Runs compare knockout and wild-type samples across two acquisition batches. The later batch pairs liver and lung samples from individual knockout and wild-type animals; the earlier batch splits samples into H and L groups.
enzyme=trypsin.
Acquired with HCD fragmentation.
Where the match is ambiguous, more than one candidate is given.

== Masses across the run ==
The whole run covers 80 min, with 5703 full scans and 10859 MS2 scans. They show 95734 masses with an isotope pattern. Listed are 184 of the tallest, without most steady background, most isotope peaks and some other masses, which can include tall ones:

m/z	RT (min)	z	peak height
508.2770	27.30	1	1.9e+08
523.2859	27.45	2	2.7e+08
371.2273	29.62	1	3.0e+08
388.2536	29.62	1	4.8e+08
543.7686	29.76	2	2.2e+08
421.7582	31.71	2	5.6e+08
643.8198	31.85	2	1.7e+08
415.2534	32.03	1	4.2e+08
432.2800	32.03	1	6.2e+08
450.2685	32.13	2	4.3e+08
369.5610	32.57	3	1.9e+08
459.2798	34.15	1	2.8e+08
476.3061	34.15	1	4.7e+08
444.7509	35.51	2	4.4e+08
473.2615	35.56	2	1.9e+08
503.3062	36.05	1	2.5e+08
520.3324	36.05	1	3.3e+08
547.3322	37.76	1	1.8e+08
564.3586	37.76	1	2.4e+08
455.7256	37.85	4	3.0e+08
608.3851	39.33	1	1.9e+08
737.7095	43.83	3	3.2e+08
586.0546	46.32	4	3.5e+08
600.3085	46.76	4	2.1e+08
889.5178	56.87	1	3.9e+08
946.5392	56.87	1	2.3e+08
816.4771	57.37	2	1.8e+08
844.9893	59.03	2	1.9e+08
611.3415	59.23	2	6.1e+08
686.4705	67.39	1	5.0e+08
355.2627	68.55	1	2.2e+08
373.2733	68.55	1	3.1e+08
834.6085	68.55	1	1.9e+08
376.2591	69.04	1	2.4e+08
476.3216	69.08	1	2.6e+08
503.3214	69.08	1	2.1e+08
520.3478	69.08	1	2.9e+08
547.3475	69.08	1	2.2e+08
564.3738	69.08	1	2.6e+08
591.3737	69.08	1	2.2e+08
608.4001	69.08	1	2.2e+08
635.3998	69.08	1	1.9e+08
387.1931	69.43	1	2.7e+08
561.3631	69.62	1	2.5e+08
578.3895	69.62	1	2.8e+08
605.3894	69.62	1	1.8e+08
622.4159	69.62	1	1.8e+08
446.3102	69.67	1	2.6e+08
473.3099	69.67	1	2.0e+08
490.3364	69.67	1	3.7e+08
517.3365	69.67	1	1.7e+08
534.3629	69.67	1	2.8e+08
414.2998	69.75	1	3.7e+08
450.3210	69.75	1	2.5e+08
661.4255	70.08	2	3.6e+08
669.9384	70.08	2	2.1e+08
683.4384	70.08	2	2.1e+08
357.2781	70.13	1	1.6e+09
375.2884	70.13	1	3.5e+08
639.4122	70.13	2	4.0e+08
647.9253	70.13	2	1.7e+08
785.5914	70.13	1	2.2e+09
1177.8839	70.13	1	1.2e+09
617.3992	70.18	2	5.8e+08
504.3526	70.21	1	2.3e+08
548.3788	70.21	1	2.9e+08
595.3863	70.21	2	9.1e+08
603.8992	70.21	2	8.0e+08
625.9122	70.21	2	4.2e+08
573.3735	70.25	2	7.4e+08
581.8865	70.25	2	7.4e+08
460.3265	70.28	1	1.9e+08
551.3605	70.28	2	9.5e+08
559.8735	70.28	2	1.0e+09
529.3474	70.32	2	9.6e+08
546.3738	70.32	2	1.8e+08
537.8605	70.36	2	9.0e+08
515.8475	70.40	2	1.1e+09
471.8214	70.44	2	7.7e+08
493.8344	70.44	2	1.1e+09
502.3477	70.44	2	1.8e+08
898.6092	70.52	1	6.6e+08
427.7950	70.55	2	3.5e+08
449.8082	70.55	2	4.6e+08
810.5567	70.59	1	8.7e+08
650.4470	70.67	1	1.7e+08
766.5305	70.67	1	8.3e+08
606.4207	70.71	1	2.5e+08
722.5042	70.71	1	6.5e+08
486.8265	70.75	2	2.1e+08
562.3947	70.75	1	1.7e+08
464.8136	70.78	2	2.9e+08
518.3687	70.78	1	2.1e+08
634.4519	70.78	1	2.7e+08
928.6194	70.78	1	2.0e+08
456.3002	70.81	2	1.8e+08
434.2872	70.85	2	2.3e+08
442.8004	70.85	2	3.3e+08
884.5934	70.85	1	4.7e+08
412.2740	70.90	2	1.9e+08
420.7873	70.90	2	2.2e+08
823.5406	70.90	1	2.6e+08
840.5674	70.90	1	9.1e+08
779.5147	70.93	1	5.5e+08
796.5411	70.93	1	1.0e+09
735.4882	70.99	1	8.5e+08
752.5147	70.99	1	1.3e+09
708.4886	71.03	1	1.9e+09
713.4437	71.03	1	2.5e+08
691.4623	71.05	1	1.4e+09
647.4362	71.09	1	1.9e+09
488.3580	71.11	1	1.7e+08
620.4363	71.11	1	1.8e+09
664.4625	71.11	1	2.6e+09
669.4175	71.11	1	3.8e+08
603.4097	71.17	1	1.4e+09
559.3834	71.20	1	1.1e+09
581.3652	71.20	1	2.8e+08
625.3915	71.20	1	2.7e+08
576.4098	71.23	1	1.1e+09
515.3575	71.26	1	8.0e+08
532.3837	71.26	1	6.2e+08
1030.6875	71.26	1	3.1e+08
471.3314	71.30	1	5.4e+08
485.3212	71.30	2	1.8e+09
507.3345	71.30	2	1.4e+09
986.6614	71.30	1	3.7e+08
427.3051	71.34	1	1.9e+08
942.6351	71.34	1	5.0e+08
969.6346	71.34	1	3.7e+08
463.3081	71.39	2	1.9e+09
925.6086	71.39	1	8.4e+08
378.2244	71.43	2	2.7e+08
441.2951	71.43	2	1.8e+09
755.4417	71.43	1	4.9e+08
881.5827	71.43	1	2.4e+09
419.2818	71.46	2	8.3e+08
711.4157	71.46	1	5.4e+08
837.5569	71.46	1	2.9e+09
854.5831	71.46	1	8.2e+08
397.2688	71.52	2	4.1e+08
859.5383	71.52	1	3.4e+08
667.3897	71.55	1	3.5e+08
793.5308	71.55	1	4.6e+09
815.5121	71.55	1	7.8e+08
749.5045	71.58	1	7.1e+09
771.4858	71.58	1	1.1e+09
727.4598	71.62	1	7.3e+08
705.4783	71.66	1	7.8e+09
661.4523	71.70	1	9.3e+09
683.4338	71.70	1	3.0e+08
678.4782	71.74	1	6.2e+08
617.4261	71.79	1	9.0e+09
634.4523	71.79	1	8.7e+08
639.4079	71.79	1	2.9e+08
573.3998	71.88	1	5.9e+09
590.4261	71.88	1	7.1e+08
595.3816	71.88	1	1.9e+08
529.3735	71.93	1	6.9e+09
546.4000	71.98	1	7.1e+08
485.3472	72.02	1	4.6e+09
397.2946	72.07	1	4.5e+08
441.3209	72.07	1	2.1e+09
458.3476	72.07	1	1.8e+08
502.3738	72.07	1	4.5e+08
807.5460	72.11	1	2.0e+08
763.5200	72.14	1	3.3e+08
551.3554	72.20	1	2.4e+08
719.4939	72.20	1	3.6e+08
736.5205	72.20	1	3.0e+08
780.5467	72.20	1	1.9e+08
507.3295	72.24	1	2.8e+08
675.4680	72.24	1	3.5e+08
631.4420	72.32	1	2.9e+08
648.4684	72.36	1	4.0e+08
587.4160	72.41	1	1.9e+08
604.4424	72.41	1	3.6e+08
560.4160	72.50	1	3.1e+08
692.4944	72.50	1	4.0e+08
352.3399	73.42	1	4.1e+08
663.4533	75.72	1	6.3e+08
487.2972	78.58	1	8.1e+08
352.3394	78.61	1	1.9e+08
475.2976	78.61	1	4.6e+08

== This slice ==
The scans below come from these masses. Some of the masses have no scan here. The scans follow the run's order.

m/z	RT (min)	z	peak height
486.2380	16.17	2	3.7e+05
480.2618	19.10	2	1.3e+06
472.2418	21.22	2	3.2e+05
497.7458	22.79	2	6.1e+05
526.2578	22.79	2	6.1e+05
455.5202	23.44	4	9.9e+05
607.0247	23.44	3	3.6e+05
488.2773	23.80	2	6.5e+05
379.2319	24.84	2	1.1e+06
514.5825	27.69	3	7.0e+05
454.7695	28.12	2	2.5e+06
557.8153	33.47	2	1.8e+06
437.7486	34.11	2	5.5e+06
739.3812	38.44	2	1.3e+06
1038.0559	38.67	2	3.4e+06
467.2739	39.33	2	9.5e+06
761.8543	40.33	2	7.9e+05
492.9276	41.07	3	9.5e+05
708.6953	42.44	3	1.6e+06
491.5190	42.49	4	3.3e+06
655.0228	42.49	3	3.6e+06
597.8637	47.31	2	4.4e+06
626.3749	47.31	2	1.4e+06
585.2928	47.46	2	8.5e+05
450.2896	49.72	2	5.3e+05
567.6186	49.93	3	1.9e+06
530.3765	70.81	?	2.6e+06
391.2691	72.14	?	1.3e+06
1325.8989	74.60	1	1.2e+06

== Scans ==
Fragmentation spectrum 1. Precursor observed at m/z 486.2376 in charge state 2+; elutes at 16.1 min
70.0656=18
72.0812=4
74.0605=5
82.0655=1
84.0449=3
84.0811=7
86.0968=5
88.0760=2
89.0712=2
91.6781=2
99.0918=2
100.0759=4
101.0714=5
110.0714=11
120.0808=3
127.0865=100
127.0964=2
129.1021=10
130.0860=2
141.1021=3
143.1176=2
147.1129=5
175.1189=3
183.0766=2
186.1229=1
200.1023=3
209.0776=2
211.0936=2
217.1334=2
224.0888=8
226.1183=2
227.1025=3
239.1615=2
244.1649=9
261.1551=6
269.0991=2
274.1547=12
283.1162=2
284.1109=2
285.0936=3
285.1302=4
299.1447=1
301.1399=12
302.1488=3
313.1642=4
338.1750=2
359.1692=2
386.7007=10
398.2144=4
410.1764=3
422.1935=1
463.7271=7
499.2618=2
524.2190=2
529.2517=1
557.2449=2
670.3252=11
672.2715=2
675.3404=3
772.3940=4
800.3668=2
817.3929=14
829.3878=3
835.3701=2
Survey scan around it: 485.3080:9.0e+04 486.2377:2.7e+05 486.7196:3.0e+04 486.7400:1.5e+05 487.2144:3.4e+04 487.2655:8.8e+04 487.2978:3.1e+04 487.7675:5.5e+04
Marked peaks: 147.1129 [y1]; 261.1551 [y2]; 398.2144 [y3]; 499.2618 [y4]; 670.3252 [y6]; 817.3929 [y7]; 302.1488 [b2]; 359.1692 [b3]; 129.1021 [y1-H2O]; 130.0860 [y1-NH3]; 800.3668 [y7-NH3]; 127.0865 [a1]; 274.1547 [a2]; 410.1764 [internal-GNTH]; 70.0656 [immonium P]; 74.0605 [immonium T]; 84.0811 [immonium K-NH3]; 110.0714 [immonium H]; 120.0808 [immonium F]
Likeliest peptide: (cam)-PFGNTHNK
Estimated confidence: good, 85%
Other possibilities: something else, speculative, 15%

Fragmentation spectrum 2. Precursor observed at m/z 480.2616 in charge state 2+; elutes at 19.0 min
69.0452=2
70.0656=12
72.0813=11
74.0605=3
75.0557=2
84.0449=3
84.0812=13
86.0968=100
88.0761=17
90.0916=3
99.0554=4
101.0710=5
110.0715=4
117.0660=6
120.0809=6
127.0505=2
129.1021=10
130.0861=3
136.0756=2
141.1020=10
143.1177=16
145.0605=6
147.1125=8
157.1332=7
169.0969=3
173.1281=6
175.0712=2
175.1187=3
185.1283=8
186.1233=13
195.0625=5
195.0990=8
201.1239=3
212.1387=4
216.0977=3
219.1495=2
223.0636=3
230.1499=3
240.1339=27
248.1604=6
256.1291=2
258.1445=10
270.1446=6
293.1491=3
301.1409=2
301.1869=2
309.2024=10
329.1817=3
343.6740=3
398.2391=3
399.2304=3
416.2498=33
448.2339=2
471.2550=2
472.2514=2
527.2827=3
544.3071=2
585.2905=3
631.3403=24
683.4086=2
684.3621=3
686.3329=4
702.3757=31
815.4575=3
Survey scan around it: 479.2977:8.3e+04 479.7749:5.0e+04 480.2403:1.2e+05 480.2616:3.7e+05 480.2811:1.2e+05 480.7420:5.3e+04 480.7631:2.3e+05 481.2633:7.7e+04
Marked peaks: 147.1125 [y1]; 248.1604 [y2]; 416.2498 [y4]; 544.3071 [y5]; 631.3403 [y6]; 702.3757 [y7]; 815.4575 [y8]; 145.0605 [b2]; 258.1445 [b3]; 329.1817 [b4]; 129.1021 [y1-H2O]; 130.0861 [y1-NH3]; 301.1869 [y3-H2O]; 398.2391 [y4-H2O]; 527.2827 [y5-NH3]; 684.3621 [y7-H2O]; 127.0505 [b2-H2O]; 240.1339 [b3-H2O]; 117.0660 [a2]; 230.1499 [a3]; 471.2550 [precursor-H2O++]; 141.1020 [internal-PA-CO]; 157.1332 [internal-LA-CO]; 169.0969 [internal-PA]; 173.1281 [internal-SL-CO]; 185.1283 [internal-LA]; 201.1239 [internal-SL]; 216.0977 [internal-SQ]; 270.1446 [internal-PAT]; 70.0656 [immonium P]; 74.0605 [immonium T]; 84.0449 [immonium Q-NH3]; 84.0812 [immonium K-NH3]; 86.0968 [immonium L/I]; 101.0710 [immonium Q]
Likeliest peptide: GSLASQPATK
Estimated confidence: firm, 99%

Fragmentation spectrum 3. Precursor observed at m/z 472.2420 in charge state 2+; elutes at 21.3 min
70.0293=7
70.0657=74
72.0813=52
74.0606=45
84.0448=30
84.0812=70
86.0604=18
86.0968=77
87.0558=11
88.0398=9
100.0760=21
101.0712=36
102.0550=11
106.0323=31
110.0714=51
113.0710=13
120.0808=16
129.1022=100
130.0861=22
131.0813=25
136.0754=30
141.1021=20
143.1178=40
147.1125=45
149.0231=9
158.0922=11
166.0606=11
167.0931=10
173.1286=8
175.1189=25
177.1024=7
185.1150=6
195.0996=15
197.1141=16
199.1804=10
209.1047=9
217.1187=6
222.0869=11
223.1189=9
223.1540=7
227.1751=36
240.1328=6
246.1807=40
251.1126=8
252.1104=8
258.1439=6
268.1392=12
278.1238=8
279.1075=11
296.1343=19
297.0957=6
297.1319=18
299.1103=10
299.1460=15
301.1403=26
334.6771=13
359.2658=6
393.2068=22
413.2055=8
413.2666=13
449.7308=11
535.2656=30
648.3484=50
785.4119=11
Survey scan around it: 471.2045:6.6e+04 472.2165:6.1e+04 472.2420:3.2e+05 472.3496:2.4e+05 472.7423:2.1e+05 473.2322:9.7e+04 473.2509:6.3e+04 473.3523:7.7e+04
Marked peaks: 175.1189 [y1]; 535.2656 [y4]; 268.1392 [y4++]; 648.3484 [y5]; 785.4119 [y6]; 393.2068 [y6++]; 296.1343 [b2]; 158.0922 [y1-NH3]; 278.1238 [b2-H2O]; 131.0813 [a1]; 72.0813 [immonium V]; 74.0606 [immonium T]; 86.0968 [immonium L/I]; 110.0714 [immonium H]
Likeliest peptide: (cam)-THIC(cam)VTR
Estimated confidence: fair, 70%
Other possibilities: TH(cam)IC(cam)VTR, speculative, 5%; something else, speculative, 25%
The doubt is over which residue is modified.

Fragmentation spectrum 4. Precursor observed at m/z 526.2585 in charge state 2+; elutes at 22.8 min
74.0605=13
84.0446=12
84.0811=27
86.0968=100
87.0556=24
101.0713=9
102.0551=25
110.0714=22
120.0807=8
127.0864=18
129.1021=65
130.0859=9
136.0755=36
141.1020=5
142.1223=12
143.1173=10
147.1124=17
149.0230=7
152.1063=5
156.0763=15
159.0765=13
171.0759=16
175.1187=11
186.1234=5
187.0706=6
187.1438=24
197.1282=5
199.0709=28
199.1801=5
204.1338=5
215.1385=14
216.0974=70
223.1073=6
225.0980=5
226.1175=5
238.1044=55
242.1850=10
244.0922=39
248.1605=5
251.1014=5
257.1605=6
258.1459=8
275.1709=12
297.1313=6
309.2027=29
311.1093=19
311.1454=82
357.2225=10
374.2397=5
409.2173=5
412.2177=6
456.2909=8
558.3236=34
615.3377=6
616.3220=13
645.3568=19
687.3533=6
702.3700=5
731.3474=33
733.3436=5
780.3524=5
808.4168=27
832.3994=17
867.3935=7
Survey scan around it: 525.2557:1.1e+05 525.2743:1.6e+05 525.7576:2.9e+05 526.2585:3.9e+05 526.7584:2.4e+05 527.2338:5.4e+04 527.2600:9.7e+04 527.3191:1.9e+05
Marked peaks: 147.1124 [y1]; 275.1709 [y2]; 374.2397 [y3]; 558.3236 [y5]; 645.3568 [y6]; 808.4168 [y7]; 244.0922 [b2]; 129.1021 [y1-H2O]; 130.0859 [y1-NH3]; 257.1605 [y2-H2O]; 258.1459 [y2-NH3]; 87.0556 [a1]; 216.0974 [a2]; 412.2177 [internal-PSVQ]; 84.0446 [immonium E-H2O]; 84.0811 [immonium K-NH3]; 101.0713 [immonium Q]; 102.0551 [immonium E]; 136.0755 [immonium Y]
Likeliest peptide: (cam)-GEYSPSVQK
Estimated confidence: fair, 65%
Other possibilities: GE(cam)YSPSVQK, speculative, 5%; something else, speculative, 30%
The doubt is over which residue is modified.

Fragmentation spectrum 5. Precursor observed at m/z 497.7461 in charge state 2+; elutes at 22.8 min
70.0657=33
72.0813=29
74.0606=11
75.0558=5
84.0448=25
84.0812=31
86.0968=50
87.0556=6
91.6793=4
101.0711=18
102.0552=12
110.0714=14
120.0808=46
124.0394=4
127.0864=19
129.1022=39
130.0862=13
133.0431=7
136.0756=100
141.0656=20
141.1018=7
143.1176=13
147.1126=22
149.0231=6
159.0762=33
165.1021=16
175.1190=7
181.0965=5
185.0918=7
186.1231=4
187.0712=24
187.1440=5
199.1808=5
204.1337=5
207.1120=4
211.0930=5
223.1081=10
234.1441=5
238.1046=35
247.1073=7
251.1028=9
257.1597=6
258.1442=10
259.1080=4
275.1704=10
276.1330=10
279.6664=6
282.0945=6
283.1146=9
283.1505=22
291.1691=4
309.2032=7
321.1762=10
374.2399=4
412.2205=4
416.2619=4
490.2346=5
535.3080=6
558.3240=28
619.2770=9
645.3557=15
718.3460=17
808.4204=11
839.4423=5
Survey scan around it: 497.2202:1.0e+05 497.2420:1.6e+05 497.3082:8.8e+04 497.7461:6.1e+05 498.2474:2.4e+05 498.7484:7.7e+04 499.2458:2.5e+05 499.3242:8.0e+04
Marked peaks: 147.1126 [y1]; 275.1704 [y2]; 374.2399 [y3]; 558.3240 [y5]; 279.6664 [y5++]; 645.3557 [y6]; 808.4204 [y7]; 187.0712 [b2]; 129.1022 [y1-H2O]; 130.0862 [y1-NH3]; 257.1597 [y2-H2O]; 258.1442 [y2-NH3]; 159.0762 [a2]; 412.2205 [internal-PSVQ]; 70.0657 [immonium P]; 72.0813 [immonium V]; 84.0448 [immonium E-H2O]; 84.0812 [immonium K-NH3]; 101.0711 [immonium Q]; 102.0552 [immonium E]; 136.0756 [immonium Y]
Likeliest peptide: GEYSPSVQK
Estimated confidence: firm, 99%

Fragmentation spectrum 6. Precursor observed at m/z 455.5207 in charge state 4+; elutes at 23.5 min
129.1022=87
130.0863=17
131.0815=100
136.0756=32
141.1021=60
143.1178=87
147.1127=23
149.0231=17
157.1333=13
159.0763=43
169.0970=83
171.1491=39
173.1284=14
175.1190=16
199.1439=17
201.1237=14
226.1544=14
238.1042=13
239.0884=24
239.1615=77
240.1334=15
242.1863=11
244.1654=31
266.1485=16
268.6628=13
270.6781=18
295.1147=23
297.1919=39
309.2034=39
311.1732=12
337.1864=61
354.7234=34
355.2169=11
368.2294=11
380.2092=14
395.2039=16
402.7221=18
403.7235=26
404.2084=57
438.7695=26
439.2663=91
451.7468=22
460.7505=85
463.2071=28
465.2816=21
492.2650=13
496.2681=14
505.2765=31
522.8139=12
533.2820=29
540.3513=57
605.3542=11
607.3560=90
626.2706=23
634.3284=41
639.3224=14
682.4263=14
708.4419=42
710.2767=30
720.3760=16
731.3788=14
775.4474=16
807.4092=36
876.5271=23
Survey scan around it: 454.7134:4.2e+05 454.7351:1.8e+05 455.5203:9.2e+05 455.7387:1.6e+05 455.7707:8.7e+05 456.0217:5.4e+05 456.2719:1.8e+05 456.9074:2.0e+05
Marked peaks: 147.1127 [y1]; 244.1654 [y2]; 540.3513 [y5]; 270.6781 [y5++]; 708.4419 [y7]; 354.7234 [y7++]; 876.5271 [y9]; 438.7695 [y9++]; 522.8139 [y11++]; 226.1544 [b2]; 297.1919 [b3]; 368.2294 [b4]; 439.2663 [b5]; 268.6628 [b6++]; 607.3560 [b7]; 775.4474 [b9]; 129.1022 [y1-H2O]; 130.0863 [y1-NH3]; 240.1334 [internal-PAA]; 266.1485 [internal-PAP]; 311.1732 [internal-PAAA]; 337.1864 [internal-APAP]; 465.2816 [internal-PAPAK]; 505.2765 [internal-PAPAPA]
Likeliest peptide: KPAAAPAPAPAPAPAPAKPK
Estimated confidence: firm, 99%

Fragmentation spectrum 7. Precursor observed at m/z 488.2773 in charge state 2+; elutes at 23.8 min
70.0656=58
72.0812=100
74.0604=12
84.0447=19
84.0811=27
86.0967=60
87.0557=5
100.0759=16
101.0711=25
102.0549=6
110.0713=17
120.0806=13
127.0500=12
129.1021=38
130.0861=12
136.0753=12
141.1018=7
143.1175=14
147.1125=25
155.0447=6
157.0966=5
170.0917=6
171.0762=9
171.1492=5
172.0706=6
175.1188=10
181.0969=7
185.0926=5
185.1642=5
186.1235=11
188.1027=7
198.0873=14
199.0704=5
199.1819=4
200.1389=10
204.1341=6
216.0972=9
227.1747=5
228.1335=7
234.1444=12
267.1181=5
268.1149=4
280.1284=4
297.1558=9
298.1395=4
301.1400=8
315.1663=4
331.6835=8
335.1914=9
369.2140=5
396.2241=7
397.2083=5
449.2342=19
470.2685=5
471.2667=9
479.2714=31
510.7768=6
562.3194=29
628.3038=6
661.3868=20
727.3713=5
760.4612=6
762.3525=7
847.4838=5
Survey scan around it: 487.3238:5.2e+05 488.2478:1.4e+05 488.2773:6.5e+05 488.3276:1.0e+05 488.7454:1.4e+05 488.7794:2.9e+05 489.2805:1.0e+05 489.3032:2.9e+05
Marked peaks: 147.1125 [y1]; 234.1444 [y2]; 335.1914 [y3]; 449.2342 [y4]; 562.3194 [y5]; 661.3868 [y6]; 760.4612 [y7]; 847.4838 [y8]; 216.0972 [b2]; 315.1663 [b3]; 129.1021 [y1-H2O]; 130.0861 [y1-NH3]; 198.0873 [b2-H2O]; 199.0704 [b2-NH3]; 297.1558 [b3-H2O]; 298.1395 [b3-NH3]; 396.2241 [b4-H2O]; 397.2083 [b4-NH3]; 101.0711 [a1]; 188.1027 [a2]; 479.2714 [precursor-H2O++]; 200.1389 [internal-IN-CO]; 228.1335 [internal-IN]; 72.0812 [immonium V]; 74.0604 [immonium T]; 84.0447 [immonium Q-NH3]; 84.0811 [immonium K-NH3]; 86.0967 [immonium L/I]; 87.0557 [immonium N]
Likeliest peptide: QSVVINTSK
Estimated confidence: firm, 99%

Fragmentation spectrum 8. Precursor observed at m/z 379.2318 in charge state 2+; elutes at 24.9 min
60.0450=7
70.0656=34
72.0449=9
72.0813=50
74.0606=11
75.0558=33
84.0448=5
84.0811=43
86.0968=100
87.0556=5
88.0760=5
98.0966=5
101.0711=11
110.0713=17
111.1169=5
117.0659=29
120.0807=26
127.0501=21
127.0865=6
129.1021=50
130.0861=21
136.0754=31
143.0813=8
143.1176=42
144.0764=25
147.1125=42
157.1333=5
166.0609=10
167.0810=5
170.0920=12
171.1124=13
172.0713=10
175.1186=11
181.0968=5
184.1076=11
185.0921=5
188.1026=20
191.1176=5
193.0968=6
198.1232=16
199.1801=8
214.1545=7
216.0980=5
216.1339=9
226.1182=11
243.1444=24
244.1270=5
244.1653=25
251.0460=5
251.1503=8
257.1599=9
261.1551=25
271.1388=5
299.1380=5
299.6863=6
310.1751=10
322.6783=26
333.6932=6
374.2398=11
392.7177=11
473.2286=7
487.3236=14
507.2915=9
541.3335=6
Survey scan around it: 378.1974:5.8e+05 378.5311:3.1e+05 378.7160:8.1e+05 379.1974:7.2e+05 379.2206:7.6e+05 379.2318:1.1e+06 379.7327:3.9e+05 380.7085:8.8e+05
Marked peaks: 147.1125 [y1]; 261.1551 [y2]; 374.2398 [y3]; 171.1124 [b2]; 129.1021 [y1-H2O]; 130.0861 [y1-NH3]; 243.1444 [y2-H2O]; 244.1270 [y2-NH3]; 143.1176 [a2]; 271.1388 [internal-GVN]; 72.0813 [immonium V]; 84.0811 [immonium K-NH3]; 86.0968 [immonium L/I]; 87.0556 [immonium N]
Likeliest peptide: LGVNLNK
Estimated confidence: tentative, 60%
Other possibilities: something else, tentative, 40%

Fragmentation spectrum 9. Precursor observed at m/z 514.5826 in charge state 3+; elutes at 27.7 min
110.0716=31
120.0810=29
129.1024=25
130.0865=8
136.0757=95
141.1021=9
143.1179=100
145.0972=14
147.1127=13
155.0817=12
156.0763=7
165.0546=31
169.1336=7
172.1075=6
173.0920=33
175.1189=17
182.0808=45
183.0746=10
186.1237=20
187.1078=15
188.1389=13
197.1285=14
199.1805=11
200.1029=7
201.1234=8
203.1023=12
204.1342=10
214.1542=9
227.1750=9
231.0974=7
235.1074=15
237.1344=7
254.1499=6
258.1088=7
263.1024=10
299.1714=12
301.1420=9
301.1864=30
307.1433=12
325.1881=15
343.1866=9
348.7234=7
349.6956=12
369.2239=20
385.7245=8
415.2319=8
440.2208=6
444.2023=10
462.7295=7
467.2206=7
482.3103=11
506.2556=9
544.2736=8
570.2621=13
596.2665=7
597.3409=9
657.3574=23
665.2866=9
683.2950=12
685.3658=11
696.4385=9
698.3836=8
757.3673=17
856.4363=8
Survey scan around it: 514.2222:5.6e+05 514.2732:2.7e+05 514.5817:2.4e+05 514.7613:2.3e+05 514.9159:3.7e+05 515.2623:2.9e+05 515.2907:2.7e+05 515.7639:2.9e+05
Marked peaks: 147.1127 [y1]; 307.1433 [y2]; 444.2023 [y3]; 299.1714 [b2]; 597.3409 [b5]; 129.1024 [y1-H2O]; 130.0865 [y1-NH3]; 143.1179 [a1]; 110.0716 [immonium H]
Likeliest peptide: (cam)-LQINAQNC(cam)VHC(cam)K
Estimated confidence: tentative, 40%
Other possibilities: something else, tentative, 60%

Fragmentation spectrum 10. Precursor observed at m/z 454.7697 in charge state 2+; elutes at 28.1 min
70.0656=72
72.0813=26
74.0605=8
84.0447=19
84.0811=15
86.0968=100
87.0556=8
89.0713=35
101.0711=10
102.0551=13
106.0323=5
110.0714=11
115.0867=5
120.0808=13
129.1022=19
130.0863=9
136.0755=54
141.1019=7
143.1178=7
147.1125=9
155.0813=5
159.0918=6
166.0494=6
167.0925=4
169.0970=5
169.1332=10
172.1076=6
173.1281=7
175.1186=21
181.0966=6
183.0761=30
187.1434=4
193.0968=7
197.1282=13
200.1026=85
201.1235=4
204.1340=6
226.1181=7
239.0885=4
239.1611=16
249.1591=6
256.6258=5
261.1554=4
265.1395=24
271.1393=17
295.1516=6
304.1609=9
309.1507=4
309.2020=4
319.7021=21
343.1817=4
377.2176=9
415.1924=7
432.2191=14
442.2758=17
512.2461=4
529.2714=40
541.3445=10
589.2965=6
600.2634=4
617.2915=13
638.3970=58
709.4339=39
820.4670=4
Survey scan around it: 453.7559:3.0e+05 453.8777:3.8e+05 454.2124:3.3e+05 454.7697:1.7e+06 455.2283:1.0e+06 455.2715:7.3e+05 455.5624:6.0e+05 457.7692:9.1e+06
Marked peaks: 175.1186 [y1]; 442.2758 [y4]; 541.3445 [y5]; 638.3970 [y6]; 319.7021 [y6++]; 709.4339 [y7]; 200.1026 [b2]; 271.1393 [b3]; 820.4670 [y8-NH3]; 183.0761 [b2-NH3]; 172.1076 [a2]; 141.1019 [internal-AP-CO]; 155.0813 [internal-GP]; 169.0970 [internal-AP]; 169.1332 [internal-PV-CO]; 197.1282 [internal-PV]; 70.0656 [immonium P]; 72.0813 [immonium V]; 84.0447 [immonium Q-NH3]; 86.0968 [immonium L/I]; 101.0711 [immonium Q]
Likeliest peptide: AQAPVGPLR
Estimated confidence: firm, 99%

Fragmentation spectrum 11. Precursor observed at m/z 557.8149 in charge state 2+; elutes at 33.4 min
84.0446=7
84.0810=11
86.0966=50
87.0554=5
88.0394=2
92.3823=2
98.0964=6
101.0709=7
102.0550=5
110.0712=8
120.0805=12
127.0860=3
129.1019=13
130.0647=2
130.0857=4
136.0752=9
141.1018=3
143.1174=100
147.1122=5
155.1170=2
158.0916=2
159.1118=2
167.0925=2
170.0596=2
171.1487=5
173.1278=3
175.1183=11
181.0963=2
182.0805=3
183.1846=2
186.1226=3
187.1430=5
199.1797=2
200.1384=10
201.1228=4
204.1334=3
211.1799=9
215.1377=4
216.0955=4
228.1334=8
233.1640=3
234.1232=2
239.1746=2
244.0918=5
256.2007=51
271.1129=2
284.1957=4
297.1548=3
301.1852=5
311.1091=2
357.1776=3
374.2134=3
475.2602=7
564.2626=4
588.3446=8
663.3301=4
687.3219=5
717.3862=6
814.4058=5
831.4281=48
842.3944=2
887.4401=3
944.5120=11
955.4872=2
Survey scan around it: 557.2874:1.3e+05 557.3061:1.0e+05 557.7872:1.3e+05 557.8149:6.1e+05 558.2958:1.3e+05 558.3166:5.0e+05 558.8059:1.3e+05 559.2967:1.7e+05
Marked peaks: 175.1183 [y1]; 374.2134 [y3]; 475.2602 [y4]; 588.3446 [y5]; 717.3862 [y6]; 831.4281 [y7]; 944.5120 [y8]; 284.1957 [b2]; 158.0916 [y1-NH3]; 814.4058 [y7-NH3]; 143.1174 [a1]; 256.2007 [a2]; 187.1430 [internal-LT-CO]; 200.1384 [internal-IN-CO]; 215.1377 [internal-LT]; 216.0955 [internal-NE-CO]; 228.1334 [internal-IN]; 244.0918 [internal-NE]; 357.1776 [internal-INE]; 84.0446 [immonium E-H2O]; 86.0966 [immonium L/I]; 87.0554 [immonium N]; 101.0709 [immonium Q]; 102.0550 [immonium E]
Likeliest peptide: (cam)-LINELTAQR
Estimated confidence: good, 85%
Other possibilities: something else, speculative, 15%

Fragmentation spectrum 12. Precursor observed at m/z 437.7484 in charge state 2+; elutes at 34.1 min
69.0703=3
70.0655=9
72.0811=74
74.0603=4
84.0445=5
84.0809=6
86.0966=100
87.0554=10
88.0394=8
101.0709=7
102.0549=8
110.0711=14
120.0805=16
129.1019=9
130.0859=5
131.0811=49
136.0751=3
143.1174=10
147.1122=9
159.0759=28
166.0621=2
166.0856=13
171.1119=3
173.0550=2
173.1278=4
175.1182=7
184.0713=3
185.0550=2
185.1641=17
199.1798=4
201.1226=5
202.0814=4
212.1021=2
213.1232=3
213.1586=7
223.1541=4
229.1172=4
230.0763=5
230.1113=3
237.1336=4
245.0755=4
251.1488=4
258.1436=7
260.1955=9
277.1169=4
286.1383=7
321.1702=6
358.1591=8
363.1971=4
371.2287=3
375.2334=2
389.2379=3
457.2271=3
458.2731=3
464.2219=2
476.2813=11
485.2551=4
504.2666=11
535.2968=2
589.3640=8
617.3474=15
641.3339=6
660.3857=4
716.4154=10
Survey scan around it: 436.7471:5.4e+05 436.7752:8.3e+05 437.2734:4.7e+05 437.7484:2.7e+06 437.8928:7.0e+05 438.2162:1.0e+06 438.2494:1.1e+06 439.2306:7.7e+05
Marked peaks: 147.1122 [y1]; 260.1955 [y2]; 389.2379 [y3]; 504.2666 [y4]; 617.3474 [y5]; 716.4154 [y6]; 159.0759 [b2]; 258.1436 [b3]; 371.2287 [b4]; 129.1019 [y1-H2O]; 130.0859 [y1-NH3]; 131.0811 [a2]; 143.1174 [internal-AV-CO]; 171.1119 [internal-AV]; 185.1641 [internal-VL-CO]; 201.1226 [internal-LD-CO]; 213.1586 [internal-VL]; 229.1172 [internal-LD]; 245.0755 [internal-DE]; 358.1591 [internal-LDE]; 457.2271 [internal-VLDE]; 72.0811 [immonium V]; 84.0445 [immonium E-H2O]; 84.0809 [immonium K-NH3]; 86.0966 [immonium L/I]; 88.0394 [immonium D]; 102.0549 [immonium E]
Likeliest peptide: SAVLDELK
Estimated confidence: firm, 99%

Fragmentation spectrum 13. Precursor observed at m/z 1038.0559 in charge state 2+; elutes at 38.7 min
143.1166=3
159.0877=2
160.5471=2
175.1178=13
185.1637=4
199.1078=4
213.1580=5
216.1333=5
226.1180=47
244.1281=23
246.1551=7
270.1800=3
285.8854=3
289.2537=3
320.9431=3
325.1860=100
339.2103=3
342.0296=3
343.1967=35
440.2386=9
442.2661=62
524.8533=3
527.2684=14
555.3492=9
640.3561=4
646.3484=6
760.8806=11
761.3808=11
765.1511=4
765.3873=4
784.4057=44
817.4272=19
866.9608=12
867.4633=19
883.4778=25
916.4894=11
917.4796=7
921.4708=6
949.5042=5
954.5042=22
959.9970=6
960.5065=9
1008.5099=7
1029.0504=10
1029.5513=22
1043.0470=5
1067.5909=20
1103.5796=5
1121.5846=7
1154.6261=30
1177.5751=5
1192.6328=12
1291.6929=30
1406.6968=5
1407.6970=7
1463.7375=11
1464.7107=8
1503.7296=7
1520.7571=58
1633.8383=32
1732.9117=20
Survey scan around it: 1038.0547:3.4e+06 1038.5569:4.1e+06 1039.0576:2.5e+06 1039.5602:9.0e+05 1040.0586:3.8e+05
Marked peaks: 175.1178 [y1]; 246.1551 [y2]; 440.2386 [y4]; 527.2684 [y5]; 640.3561 [y6]; 883.4778 [y9]; 954.5042 [y10]; 1067.5909 [y11]; 1154.6261 [y12]; 1406.6968 [y14]; 1463.7375 [y15]; 1520.7571 [y16]; 760.8806 [y16++]; 1633.8383 [y17]; 817.4272 [y17++]; 1732.9117 [y18]; 866.9608 [y18++]; 916.4894 [y19++]; 959.9970 [y20++]; 244.1281 [b2]; 343.1967 [b3]; 442.2661 [b4]; 555.3492 [b5]; 784.4057 [b8]; 921.4708 [b9]; 1008.5099 [b10]; 1121.5846 [b11]; 1192.6328 [b12]; 1291.6929 [b13]; 646.3484 [b13++]; 1503.7296 [y16-NH3]; 226.1180 [b2-H2O]; 325.1860 [b3-H2O]; 1103.5796 [b11-H2O]; 216.1333 [a2]; 1029.0504 [precursor-H2O++]; 1029.5513 [precursor-NH3++]; 185.1637 [internal-VL-CO]; 213.1580 [internal-VL]; 270.1800 [internal-VLG]; 761.3808 [y16++ 13C]; 867.4633 [y18++ 13C]; 960.5065 [y20++ 13C]; 1407.6970 [y14 13C]
Likeliest peptide: (cam)-VSVVLGGDHSLAVGSISGHAR
Estimated confidence: good, 85%
Other possibilities: something else, speculative, 15%

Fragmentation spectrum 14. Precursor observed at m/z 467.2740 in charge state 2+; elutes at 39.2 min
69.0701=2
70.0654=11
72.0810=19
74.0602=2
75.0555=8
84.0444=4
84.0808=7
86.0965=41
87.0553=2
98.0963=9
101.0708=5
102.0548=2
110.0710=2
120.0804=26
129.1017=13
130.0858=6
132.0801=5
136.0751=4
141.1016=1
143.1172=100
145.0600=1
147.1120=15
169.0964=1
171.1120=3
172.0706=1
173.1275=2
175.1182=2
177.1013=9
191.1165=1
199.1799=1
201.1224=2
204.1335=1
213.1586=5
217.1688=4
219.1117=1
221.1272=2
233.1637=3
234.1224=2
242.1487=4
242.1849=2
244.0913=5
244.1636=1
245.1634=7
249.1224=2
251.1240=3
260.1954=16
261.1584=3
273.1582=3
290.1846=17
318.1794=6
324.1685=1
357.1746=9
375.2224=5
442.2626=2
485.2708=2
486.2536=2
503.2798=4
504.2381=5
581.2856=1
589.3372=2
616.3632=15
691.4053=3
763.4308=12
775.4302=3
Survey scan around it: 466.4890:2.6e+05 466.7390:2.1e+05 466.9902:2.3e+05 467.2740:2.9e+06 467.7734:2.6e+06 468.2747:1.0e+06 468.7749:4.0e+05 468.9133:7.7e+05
Marked peaks: 147.1120 [y1]; 260.1954 [y2]; 375.2224 [y3]; 503.2798 [y4]; 616.3632 [y5]; 763.4308 [y6]; 171.1120 [b1]; 318.1794 [b2]; 129.1017 [y1-H2O]; 130.0858 [y1-NH3]; 242.1849 [y2-H2O]; 485.2708 [y4-H2O]; 486.2536 [y4-NH3]; 143.1172 [a1]; 290.1846 [a2]; 233.1637 [internal-FL-CO]; 242.1487 [internal-LQ]; 244.0913 [internal-QD]; 261.1584 [internal-FL]; 357.1746 [internal-LQD]; 84.0444 [immonium Q-NH3]; 84.0808 [immonium K-NH3]; 86.0965 [immonium L/I]; 101.0708 [immonium Q]; 120.0804 [immonium F]
Likeliest peptide: (cam)-IFLQDIK
Estimated confidence: good, 90%

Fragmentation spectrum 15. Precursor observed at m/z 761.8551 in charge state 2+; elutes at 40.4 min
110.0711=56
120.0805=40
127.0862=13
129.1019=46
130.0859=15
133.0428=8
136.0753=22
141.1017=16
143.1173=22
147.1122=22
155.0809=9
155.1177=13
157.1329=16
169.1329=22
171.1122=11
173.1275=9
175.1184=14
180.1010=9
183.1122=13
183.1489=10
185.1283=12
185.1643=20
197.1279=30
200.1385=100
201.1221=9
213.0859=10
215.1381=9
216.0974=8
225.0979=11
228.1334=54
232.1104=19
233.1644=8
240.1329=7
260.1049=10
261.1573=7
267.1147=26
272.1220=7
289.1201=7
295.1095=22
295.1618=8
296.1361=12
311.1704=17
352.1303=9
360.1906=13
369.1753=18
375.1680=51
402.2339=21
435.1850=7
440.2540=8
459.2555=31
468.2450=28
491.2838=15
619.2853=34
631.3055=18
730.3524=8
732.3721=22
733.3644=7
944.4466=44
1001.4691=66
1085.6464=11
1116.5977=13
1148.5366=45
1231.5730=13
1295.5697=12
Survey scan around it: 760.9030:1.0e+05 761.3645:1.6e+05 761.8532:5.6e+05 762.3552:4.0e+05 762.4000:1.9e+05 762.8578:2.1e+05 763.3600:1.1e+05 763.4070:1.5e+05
Marked peaks: 147.1122 [y1]; 402.2339 [y4]; 459.2555 [y5]; 619.2853 [y6]; 732.3721 [y7]; 944.4466 [y9]; 1001.4691 [y10]; 1148.5366 [y11]; 1295.5697 [y12]; 228.1334 [b2]; 375.1680 [b3]; 129.1019 [y1-H2O]; 130.0859 [y1-NH3]; 1231.5730 [y12-CH4SO]; 311.1704 [b3-CH4SO]; 200.1385 [a2]; 127.0862 [internal-GP-CO]; 155.0809 [internal-GP]; 213.0859 [internal-PD]; 267.1147 [internal-M(ox)F-CO]; 295.1095 [internal-M(ox)F]; 352.1303 [internal-M(ox)FG]; 120.0805 [immonium F]; 133.0428 [immonium C(cam)]
Likeliest peptide: NIM(ox)FGPDIC(cam)GPGTK
Estimated confidence: firm, 99%

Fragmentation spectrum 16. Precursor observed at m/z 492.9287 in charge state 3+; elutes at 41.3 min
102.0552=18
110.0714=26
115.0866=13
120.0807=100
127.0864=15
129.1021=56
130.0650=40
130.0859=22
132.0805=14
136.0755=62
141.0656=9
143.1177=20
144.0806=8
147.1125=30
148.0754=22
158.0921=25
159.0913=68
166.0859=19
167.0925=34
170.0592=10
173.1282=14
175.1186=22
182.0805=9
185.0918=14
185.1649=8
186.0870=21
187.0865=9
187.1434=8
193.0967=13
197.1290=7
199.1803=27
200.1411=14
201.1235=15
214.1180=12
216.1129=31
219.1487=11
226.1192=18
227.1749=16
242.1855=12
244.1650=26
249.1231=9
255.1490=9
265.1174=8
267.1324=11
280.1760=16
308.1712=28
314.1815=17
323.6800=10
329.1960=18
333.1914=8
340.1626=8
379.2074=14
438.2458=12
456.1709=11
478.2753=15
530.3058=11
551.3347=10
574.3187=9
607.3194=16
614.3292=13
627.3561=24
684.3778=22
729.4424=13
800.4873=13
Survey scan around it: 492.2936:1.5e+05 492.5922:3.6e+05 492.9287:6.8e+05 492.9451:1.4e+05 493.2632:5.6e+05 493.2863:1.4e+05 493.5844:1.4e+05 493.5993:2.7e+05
Marked peaks: 175.1186 [y1]; 530.3058 [y4]; 627.3561 [y5]; 314.1815 [y5++]; 684.3778 [y6]; 308.1712 [b2]; 379.2074 [b3]; 478.2753 [b4]; 607.3194 [b5]; 158.0921 [y1-NH3]; 167.0925 [a1]; 280.1760 [a2]; 340.1626 [internal-PQN]; 102.0552 [immonium E]; 110.0714 [immonium H]; 159.0913 [immonium W]
Likeliest peptide: (cam)-HLAVEWGPQNIR
Estimated confidence: tentative, 50%
Other possibilities: H(cam)LAVEWGPQNIR, speculative, 25%; something else, speculative, 25%
The doubt is over which residue is modified.

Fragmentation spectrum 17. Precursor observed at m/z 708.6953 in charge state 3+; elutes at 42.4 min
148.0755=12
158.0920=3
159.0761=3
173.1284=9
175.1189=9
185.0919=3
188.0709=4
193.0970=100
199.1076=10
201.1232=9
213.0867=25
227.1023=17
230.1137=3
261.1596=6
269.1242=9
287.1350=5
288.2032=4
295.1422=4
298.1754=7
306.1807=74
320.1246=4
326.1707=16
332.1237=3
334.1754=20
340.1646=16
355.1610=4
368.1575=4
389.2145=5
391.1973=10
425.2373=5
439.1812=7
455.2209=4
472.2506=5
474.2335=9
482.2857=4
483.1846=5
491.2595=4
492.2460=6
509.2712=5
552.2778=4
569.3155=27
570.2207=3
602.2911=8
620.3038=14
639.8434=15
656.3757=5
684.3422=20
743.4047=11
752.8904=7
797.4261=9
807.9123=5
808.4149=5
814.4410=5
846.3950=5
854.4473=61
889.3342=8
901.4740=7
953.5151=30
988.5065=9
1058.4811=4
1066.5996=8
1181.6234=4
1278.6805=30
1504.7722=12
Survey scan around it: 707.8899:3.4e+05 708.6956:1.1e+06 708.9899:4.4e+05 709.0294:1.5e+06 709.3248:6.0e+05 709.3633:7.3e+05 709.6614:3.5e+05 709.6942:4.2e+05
Marked peaks: 175.1189 [y1]; 288.2032 [y2]; 482.2857 [y4]; 569.3155 [y5]; 684.3422 [y6]; 797.4261 [y7]; 854.4473 [y8]; 953.5151 [y9]; 1066.5996 [y10]; 1181.6234 [y11]; 1278.6805 [y12]; 639.8434 [y12++]; 1504.7722 [y14]; 752.8904 [y14++]; 334.1754 [b2]; 391.1973 [b3]; 492.2460 [b4]; 620.3038 [b5]; 846.3950 [b7]; 1058.4811 [b9]; 158.0920 [y1-NH3]; 807.9123 [y15-H2O++]; 808.4149 [y15-NH3++]; 474.2335 [b4-H2O]; 602.2911 [b5-H2O]; 193.0970 [a1]; 306.1807 [a2]; 159.0761 [internal-GT]; 185.0919 [internal-PD-CO]; 199.1076 [internal-PE-CO]; 213.0867 [internal-PD]; 227.1023 [internal-PE]; 230.1137 [internal-TQ]; 269.1242 [internal-GTQ-H2O]; 287.1350 [internal-GTQ]; 326.1707 [internal-PDI]; 355.1610 [internal-QPE]; 425.2373 [internal-PDIV]; 439.1812 [internal-PEPD]
Likeliest peptide: (cam)-YLGTQPEPDIVGLDSGHIR
Estimated confidence: fair, 75%
Other possibilities: something else, speculative, 25%

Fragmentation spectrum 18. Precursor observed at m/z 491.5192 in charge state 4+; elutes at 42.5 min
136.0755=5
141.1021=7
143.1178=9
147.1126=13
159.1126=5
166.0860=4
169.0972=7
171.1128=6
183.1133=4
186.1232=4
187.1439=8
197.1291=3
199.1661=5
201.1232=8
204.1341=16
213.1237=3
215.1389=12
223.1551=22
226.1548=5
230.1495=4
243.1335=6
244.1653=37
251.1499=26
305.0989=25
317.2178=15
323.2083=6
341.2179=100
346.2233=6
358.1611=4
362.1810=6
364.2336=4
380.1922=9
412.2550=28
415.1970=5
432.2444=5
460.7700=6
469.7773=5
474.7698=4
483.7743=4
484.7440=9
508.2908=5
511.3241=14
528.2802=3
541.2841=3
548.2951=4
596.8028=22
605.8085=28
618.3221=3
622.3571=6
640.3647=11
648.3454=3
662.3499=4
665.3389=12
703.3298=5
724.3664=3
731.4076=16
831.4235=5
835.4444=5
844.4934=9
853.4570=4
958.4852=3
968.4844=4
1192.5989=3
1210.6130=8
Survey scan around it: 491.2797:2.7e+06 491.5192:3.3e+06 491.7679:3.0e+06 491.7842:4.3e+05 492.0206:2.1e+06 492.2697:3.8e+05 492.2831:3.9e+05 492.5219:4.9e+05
Marked peaks: 147.1126 [y1]; 244.1653 [y2]; 341.2179 [y3]; 171.1128 [y3++]; 412.2550 [y4]; 511.3241 [y5]; 640.3647 [y6]; 243.1335 [b2]; 380.1922 [b3]; 508.2908 [b4]; 853.4570 [b7]; 483.7743 [b8++]; 548.2951 [b9++]; 1210.6130 [b10]; 605.8085 [b10++]; 662.3499 [b11++]; 226.1548 [y2-H2O]; 323.2083 [y3-H2O]; 622.3571 [y6-H2O]; 362.1810 [b3-H2O]; 835.4444 [b7-H2O]; 474.7698 [b8-H2O++]; 1192.5989 [b10-H2O]; 596.8028 [b10-H2O++]; 215.1389 [a2]; 141.1021 [internal-AP-CO]; 169.0972 [internal-AP]; 223.1551 [internal-LH-CO]; 251.1499 [internal-LH]; 358.1611 [internal-IED]; 703.3298 [internal-PFTIED]
Likeliest peptide: ELHKPFTIEDIEVAPPK
Estimated confidence: firm, 99%

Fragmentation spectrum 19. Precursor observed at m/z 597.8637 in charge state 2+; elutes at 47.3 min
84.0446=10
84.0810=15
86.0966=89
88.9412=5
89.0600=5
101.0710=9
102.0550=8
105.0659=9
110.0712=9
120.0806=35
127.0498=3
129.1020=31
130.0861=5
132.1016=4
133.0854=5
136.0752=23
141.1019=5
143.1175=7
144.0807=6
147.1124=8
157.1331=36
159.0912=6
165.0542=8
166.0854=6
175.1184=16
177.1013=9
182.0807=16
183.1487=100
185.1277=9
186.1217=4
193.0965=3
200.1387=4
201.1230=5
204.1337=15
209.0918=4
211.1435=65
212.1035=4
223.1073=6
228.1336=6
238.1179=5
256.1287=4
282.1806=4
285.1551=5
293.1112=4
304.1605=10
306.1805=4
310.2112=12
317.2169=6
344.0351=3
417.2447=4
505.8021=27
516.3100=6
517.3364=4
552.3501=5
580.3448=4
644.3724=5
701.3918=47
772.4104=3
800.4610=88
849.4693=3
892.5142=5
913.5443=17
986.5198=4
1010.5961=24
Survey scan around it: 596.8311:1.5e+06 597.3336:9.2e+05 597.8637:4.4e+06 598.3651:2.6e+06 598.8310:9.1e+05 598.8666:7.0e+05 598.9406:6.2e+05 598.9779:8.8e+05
Marked peaks: 175.1184 [y1]; 304.1605 [y2]; 417.2447 [y3]; 516.3100 [y4]; 644.3724 [y5]; 701.3918 [y6]; 800.4610 [y7]; 913.5443 [y8]; 1010.5961 [y9]; 505.8021 [y9++]; 185.1277 [b2]; 282.1806 [b3]; 157.1331 [a2]; 183.1487 [internal-IP-CO]; 200.1387 [internal-QV-CO]; 211.1435 [internal-IP]; 228.1336 [internal-QV]; 285.1551 [internal-VGQ]; 310.2112 [internal-PIV]; 84.0446 [immonium E-H2O]; 86.0966 [immonium L/I]; 101.0710 [immonium Q]; 102.0550 [immonium E]
Likeliest peptide: AIPIVGQVLER
Estimated confidence: firm, 99%

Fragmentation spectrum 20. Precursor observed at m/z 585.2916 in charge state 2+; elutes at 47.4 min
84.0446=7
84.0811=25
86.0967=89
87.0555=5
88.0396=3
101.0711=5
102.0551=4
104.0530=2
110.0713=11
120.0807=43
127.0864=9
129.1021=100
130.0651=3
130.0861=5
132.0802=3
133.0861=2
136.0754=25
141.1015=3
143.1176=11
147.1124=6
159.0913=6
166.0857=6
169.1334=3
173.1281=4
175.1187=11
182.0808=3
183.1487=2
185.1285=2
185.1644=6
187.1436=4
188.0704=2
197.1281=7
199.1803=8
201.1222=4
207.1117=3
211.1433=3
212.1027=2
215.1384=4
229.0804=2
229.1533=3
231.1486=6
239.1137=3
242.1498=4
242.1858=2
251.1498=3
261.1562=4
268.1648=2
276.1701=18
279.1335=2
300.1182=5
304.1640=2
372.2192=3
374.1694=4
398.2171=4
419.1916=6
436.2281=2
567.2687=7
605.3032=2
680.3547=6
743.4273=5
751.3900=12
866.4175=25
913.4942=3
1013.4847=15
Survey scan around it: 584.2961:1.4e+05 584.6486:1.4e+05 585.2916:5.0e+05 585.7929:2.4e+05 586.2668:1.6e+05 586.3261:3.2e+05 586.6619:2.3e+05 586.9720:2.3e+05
Marked peaks: 175.1187 [y1]; 436.2281 [y3]; 567.2687 [y4]; 680.3547 [y5]; 751.3900 [y6]; 866.4175 [y7]; 1013.4847 [y8]; 304.1640 [b2]; 419.1916 [b3]; 129.1021 [a1]; 276.1701 [a2]; 185.1285 [internal-AI]; 86.0967 [immonium L/I]; 87.0555 [immonium N]; 88.0396 [immonium D]; 104.0530 [immonium M]; 120.0807 [immonium F]
Likeliest peptide: (cam)-VFDAIMNFR
Estimated confidence: good, 85%
Other possibilities: something else, speculative, 15%

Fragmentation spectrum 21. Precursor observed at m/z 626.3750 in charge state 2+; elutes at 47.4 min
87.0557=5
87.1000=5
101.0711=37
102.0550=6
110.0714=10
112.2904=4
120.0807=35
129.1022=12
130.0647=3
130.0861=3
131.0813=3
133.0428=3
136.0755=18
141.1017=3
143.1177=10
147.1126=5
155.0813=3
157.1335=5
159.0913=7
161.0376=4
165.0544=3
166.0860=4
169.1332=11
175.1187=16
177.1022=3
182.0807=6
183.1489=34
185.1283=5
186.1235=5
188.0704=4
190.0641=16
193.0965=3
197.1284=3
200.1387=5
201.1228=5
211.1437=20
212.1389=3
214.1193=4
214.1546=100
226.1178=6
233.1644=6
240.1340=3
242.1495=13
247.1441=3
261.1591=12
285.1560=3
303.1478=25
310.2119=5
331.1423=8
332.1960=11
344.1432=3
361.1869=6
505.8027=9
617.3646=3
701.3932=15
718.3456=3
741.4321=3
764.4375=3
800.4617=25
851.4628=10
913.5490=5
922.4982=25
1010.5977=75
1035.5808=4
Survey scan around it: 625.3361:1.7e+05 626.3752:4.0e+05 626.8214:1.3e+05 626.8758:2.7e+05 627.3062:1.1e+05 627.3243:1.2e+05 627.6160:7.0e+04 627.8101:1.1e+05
Relative to scan 19, the neutral mass is about 57.02 Da heavier. Shared peaks include scan 19's y1, y6, y7, y8, y9 and y9++. Moved by the same mass: scan 19's b2 to 242.1495.
Marked peaks: 175.1187 [y1]; 701.3932 [y6]; 800.4617 [y7]; 913.5490 [y8]; 1010.5977 [y9]; 505.8027 [y9++]; 242.1495 [b2]; 101.0711 [a1]; 214.1546 [a2]; 617.3646 [precursor-H2O++]; 183.1489 [internal-IP-CO]; 211.1437 [internal-IP]; 285.1560 [internal-VGQ]; 310.2119 [internal-PIV]; 102.0550 [immonium E]
Likeliest peptide: (cam)-AIPIVGQVLER
Estimated confidence: fair, 65%
Other possibilities: something else, speculative, 35%

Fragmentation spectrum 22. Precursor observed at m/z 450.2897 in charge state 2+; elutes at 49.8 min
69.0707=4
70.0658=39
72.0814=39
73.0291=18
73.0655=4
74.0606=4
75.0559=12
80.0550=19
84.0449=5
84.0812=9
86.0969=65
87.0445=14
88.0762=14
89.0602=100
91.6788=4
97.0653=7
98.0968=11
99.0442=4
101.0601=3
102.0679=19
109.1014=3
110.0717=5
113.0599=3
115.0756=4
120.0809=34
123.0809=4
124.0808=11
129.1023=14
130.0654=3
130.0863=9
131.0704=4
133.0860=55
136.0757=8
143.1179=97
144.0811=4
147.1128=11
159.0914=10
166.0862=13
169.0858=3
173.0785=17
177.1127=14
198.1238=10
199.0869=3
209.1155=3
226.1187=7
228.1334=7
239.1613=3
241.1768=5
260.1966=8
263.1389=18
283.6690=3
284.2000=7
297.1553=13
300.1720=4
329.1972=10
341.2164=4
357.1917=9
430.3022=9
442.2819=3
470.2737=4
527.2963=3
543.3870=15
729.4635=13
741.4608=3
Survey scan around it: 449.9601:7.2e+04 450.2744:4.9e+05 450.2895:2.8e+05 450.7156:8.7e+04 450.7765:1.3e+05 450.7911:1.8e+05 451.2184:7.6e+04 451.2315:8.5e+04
Marked peaks: 147.1128 [y1]; 260.1966 [y2]; 430.3022 [y4]; 543.3870 [y5]; 357.1917 [b2]; 470.2737 [b3]; 527.2963 [b4]; 129.1023 [y1-H2O]; 130.0863 [y1-NH3]; 329.1972 [a2]; 442.2819 [a3]; 84.0812 [immonium K-NH3]; 86.0969 [immonium L/I]; 159.0914 [immonium W]
Likeliest peptide: (cam)-WLLGLLK
Estimated confidence: tentative, 60%
Other possibilities: something else, tentative, 40%

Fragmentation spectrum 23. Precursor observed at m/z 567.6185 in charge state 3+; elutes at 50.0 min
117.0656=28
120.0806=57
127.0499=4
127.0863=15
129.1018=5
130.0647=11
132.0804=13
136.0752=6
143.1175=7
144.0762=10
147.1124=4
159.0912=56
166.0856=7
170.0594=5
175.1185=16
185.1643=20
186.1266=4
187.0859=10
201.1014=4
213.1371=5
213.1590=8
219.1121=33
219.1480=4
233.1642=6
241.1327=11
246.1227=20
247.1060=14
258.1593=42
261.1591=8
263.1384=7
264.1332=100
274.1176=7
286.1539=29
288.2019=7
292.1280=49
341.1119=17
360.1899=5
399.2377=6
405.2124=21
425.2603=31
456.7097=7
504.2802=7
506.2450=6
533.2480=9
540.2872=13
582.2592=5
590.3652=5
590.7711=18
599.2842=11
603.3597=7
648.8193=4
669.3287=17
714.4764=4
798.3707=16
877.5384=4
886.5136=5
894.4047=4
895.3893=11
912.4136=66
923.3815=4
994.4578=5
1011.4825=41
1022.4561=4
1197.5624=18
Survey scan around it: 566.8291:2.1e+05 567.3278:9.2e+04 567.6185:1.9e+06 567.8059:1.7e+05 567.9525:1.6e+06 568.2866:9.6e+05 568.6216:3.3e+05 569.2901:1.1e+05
Marked peaks: 175.1185 [y1]; 288.2019 [y2]; 425.2603 [y3]; 213.1371 [y3++]; 540.2872 [y4]; 669.3287 [y5]; 798.3707 [y6]; 912.4136 [y7]; 456.7097 [y7++]; 1011.4825 [y8]; 506.2450 [y8++]; 1197.5624 [y9]; 599.2842 [y9++]; 648.8193 [y10++]; 292.1280 [b2]; 405.2124 [b3]; 504.2802 [b4]; 894.4047 [y7-H2O]; 895.3893 [y7-NH3]; 994.4578 [y8-NH3]; 590.7711 [y9-NH3++]; 274.1176 [b2-H2O]; 117.0656 [a1]; 264.1332 [a2]; 185.1643 [internal-LV-CO]; 213.1590 [internal-LV]; 233.1642 [internal-FL-CO]; 258.1593 [internal-VW-CO]; 261.1591 [internal-FL]; 286.1539 [internal-VW]; 399.2377 [internal-LVW]; 120.0806 [immonium F]; 159.0912 [immonium W]
Likeliest peptide: (cam)-SFLVWVNEEDHLR
Estimated confidence: fair, 70%
Other possibilities: something else, speculative, 30%

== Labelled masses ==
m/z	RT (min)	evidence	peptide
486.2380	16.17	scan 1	(cam)-PFGNTHNK
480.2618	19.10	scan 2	GSLASQPATK
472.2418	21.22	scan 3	(cam)-THIC(cam)VTR (uncertain)
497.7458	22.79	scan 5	GEYSPSVQK
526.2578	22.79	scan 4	(cam)-GEYSPSVQK (uncertain)
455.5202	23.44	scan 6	KPAAAPAPAPAPAPAPAKPK
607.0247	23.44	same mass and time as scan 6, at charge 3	KPAAAPAPAPAPAPAPAKPK
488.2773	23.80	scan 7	QSVVINTSK
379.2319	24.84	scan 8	LGVNLNK (uncertain)
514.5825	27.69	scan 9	(cam)-LQINAQNC(cam)VHC(cam)K (only a guess)
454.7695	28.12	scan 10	AQAPVGPLR
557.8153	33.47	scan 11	(cam)-LINELTAQR
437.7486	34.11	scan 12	SAVLDELK
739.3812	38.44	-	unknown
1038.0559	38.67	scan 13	(cam)-VSVVLGGDHSLAVGSISGHAR
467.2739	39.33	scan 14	(cam)-IFLQDIK
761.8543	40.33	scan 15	NIM(ox)FGPDIC(cam)GPGTK
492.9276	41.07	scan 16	(cam)-HLAVEWGPQNIR (only a guess)
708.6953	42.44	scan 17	(cam)-YLGTQPEPDIVGLDSGHIR (uncertain)
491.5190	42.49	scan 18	ELHKPFTIEDIEVAPPK
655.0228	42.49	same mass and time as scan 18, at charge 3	ELHKPFTIEDIEVAPPK
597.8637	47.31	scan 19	AIPIVGQVLER
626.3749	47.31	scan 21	(cam)-AIPIVGQVLER (uncertain)
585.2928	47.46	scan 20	(cam)-VFDAIMNFR
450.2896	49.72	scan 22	(cam)-WLLGLLK (uncertain)
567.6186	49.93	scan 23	(cam)-SFLVWVNEEDHLR (uncertain)
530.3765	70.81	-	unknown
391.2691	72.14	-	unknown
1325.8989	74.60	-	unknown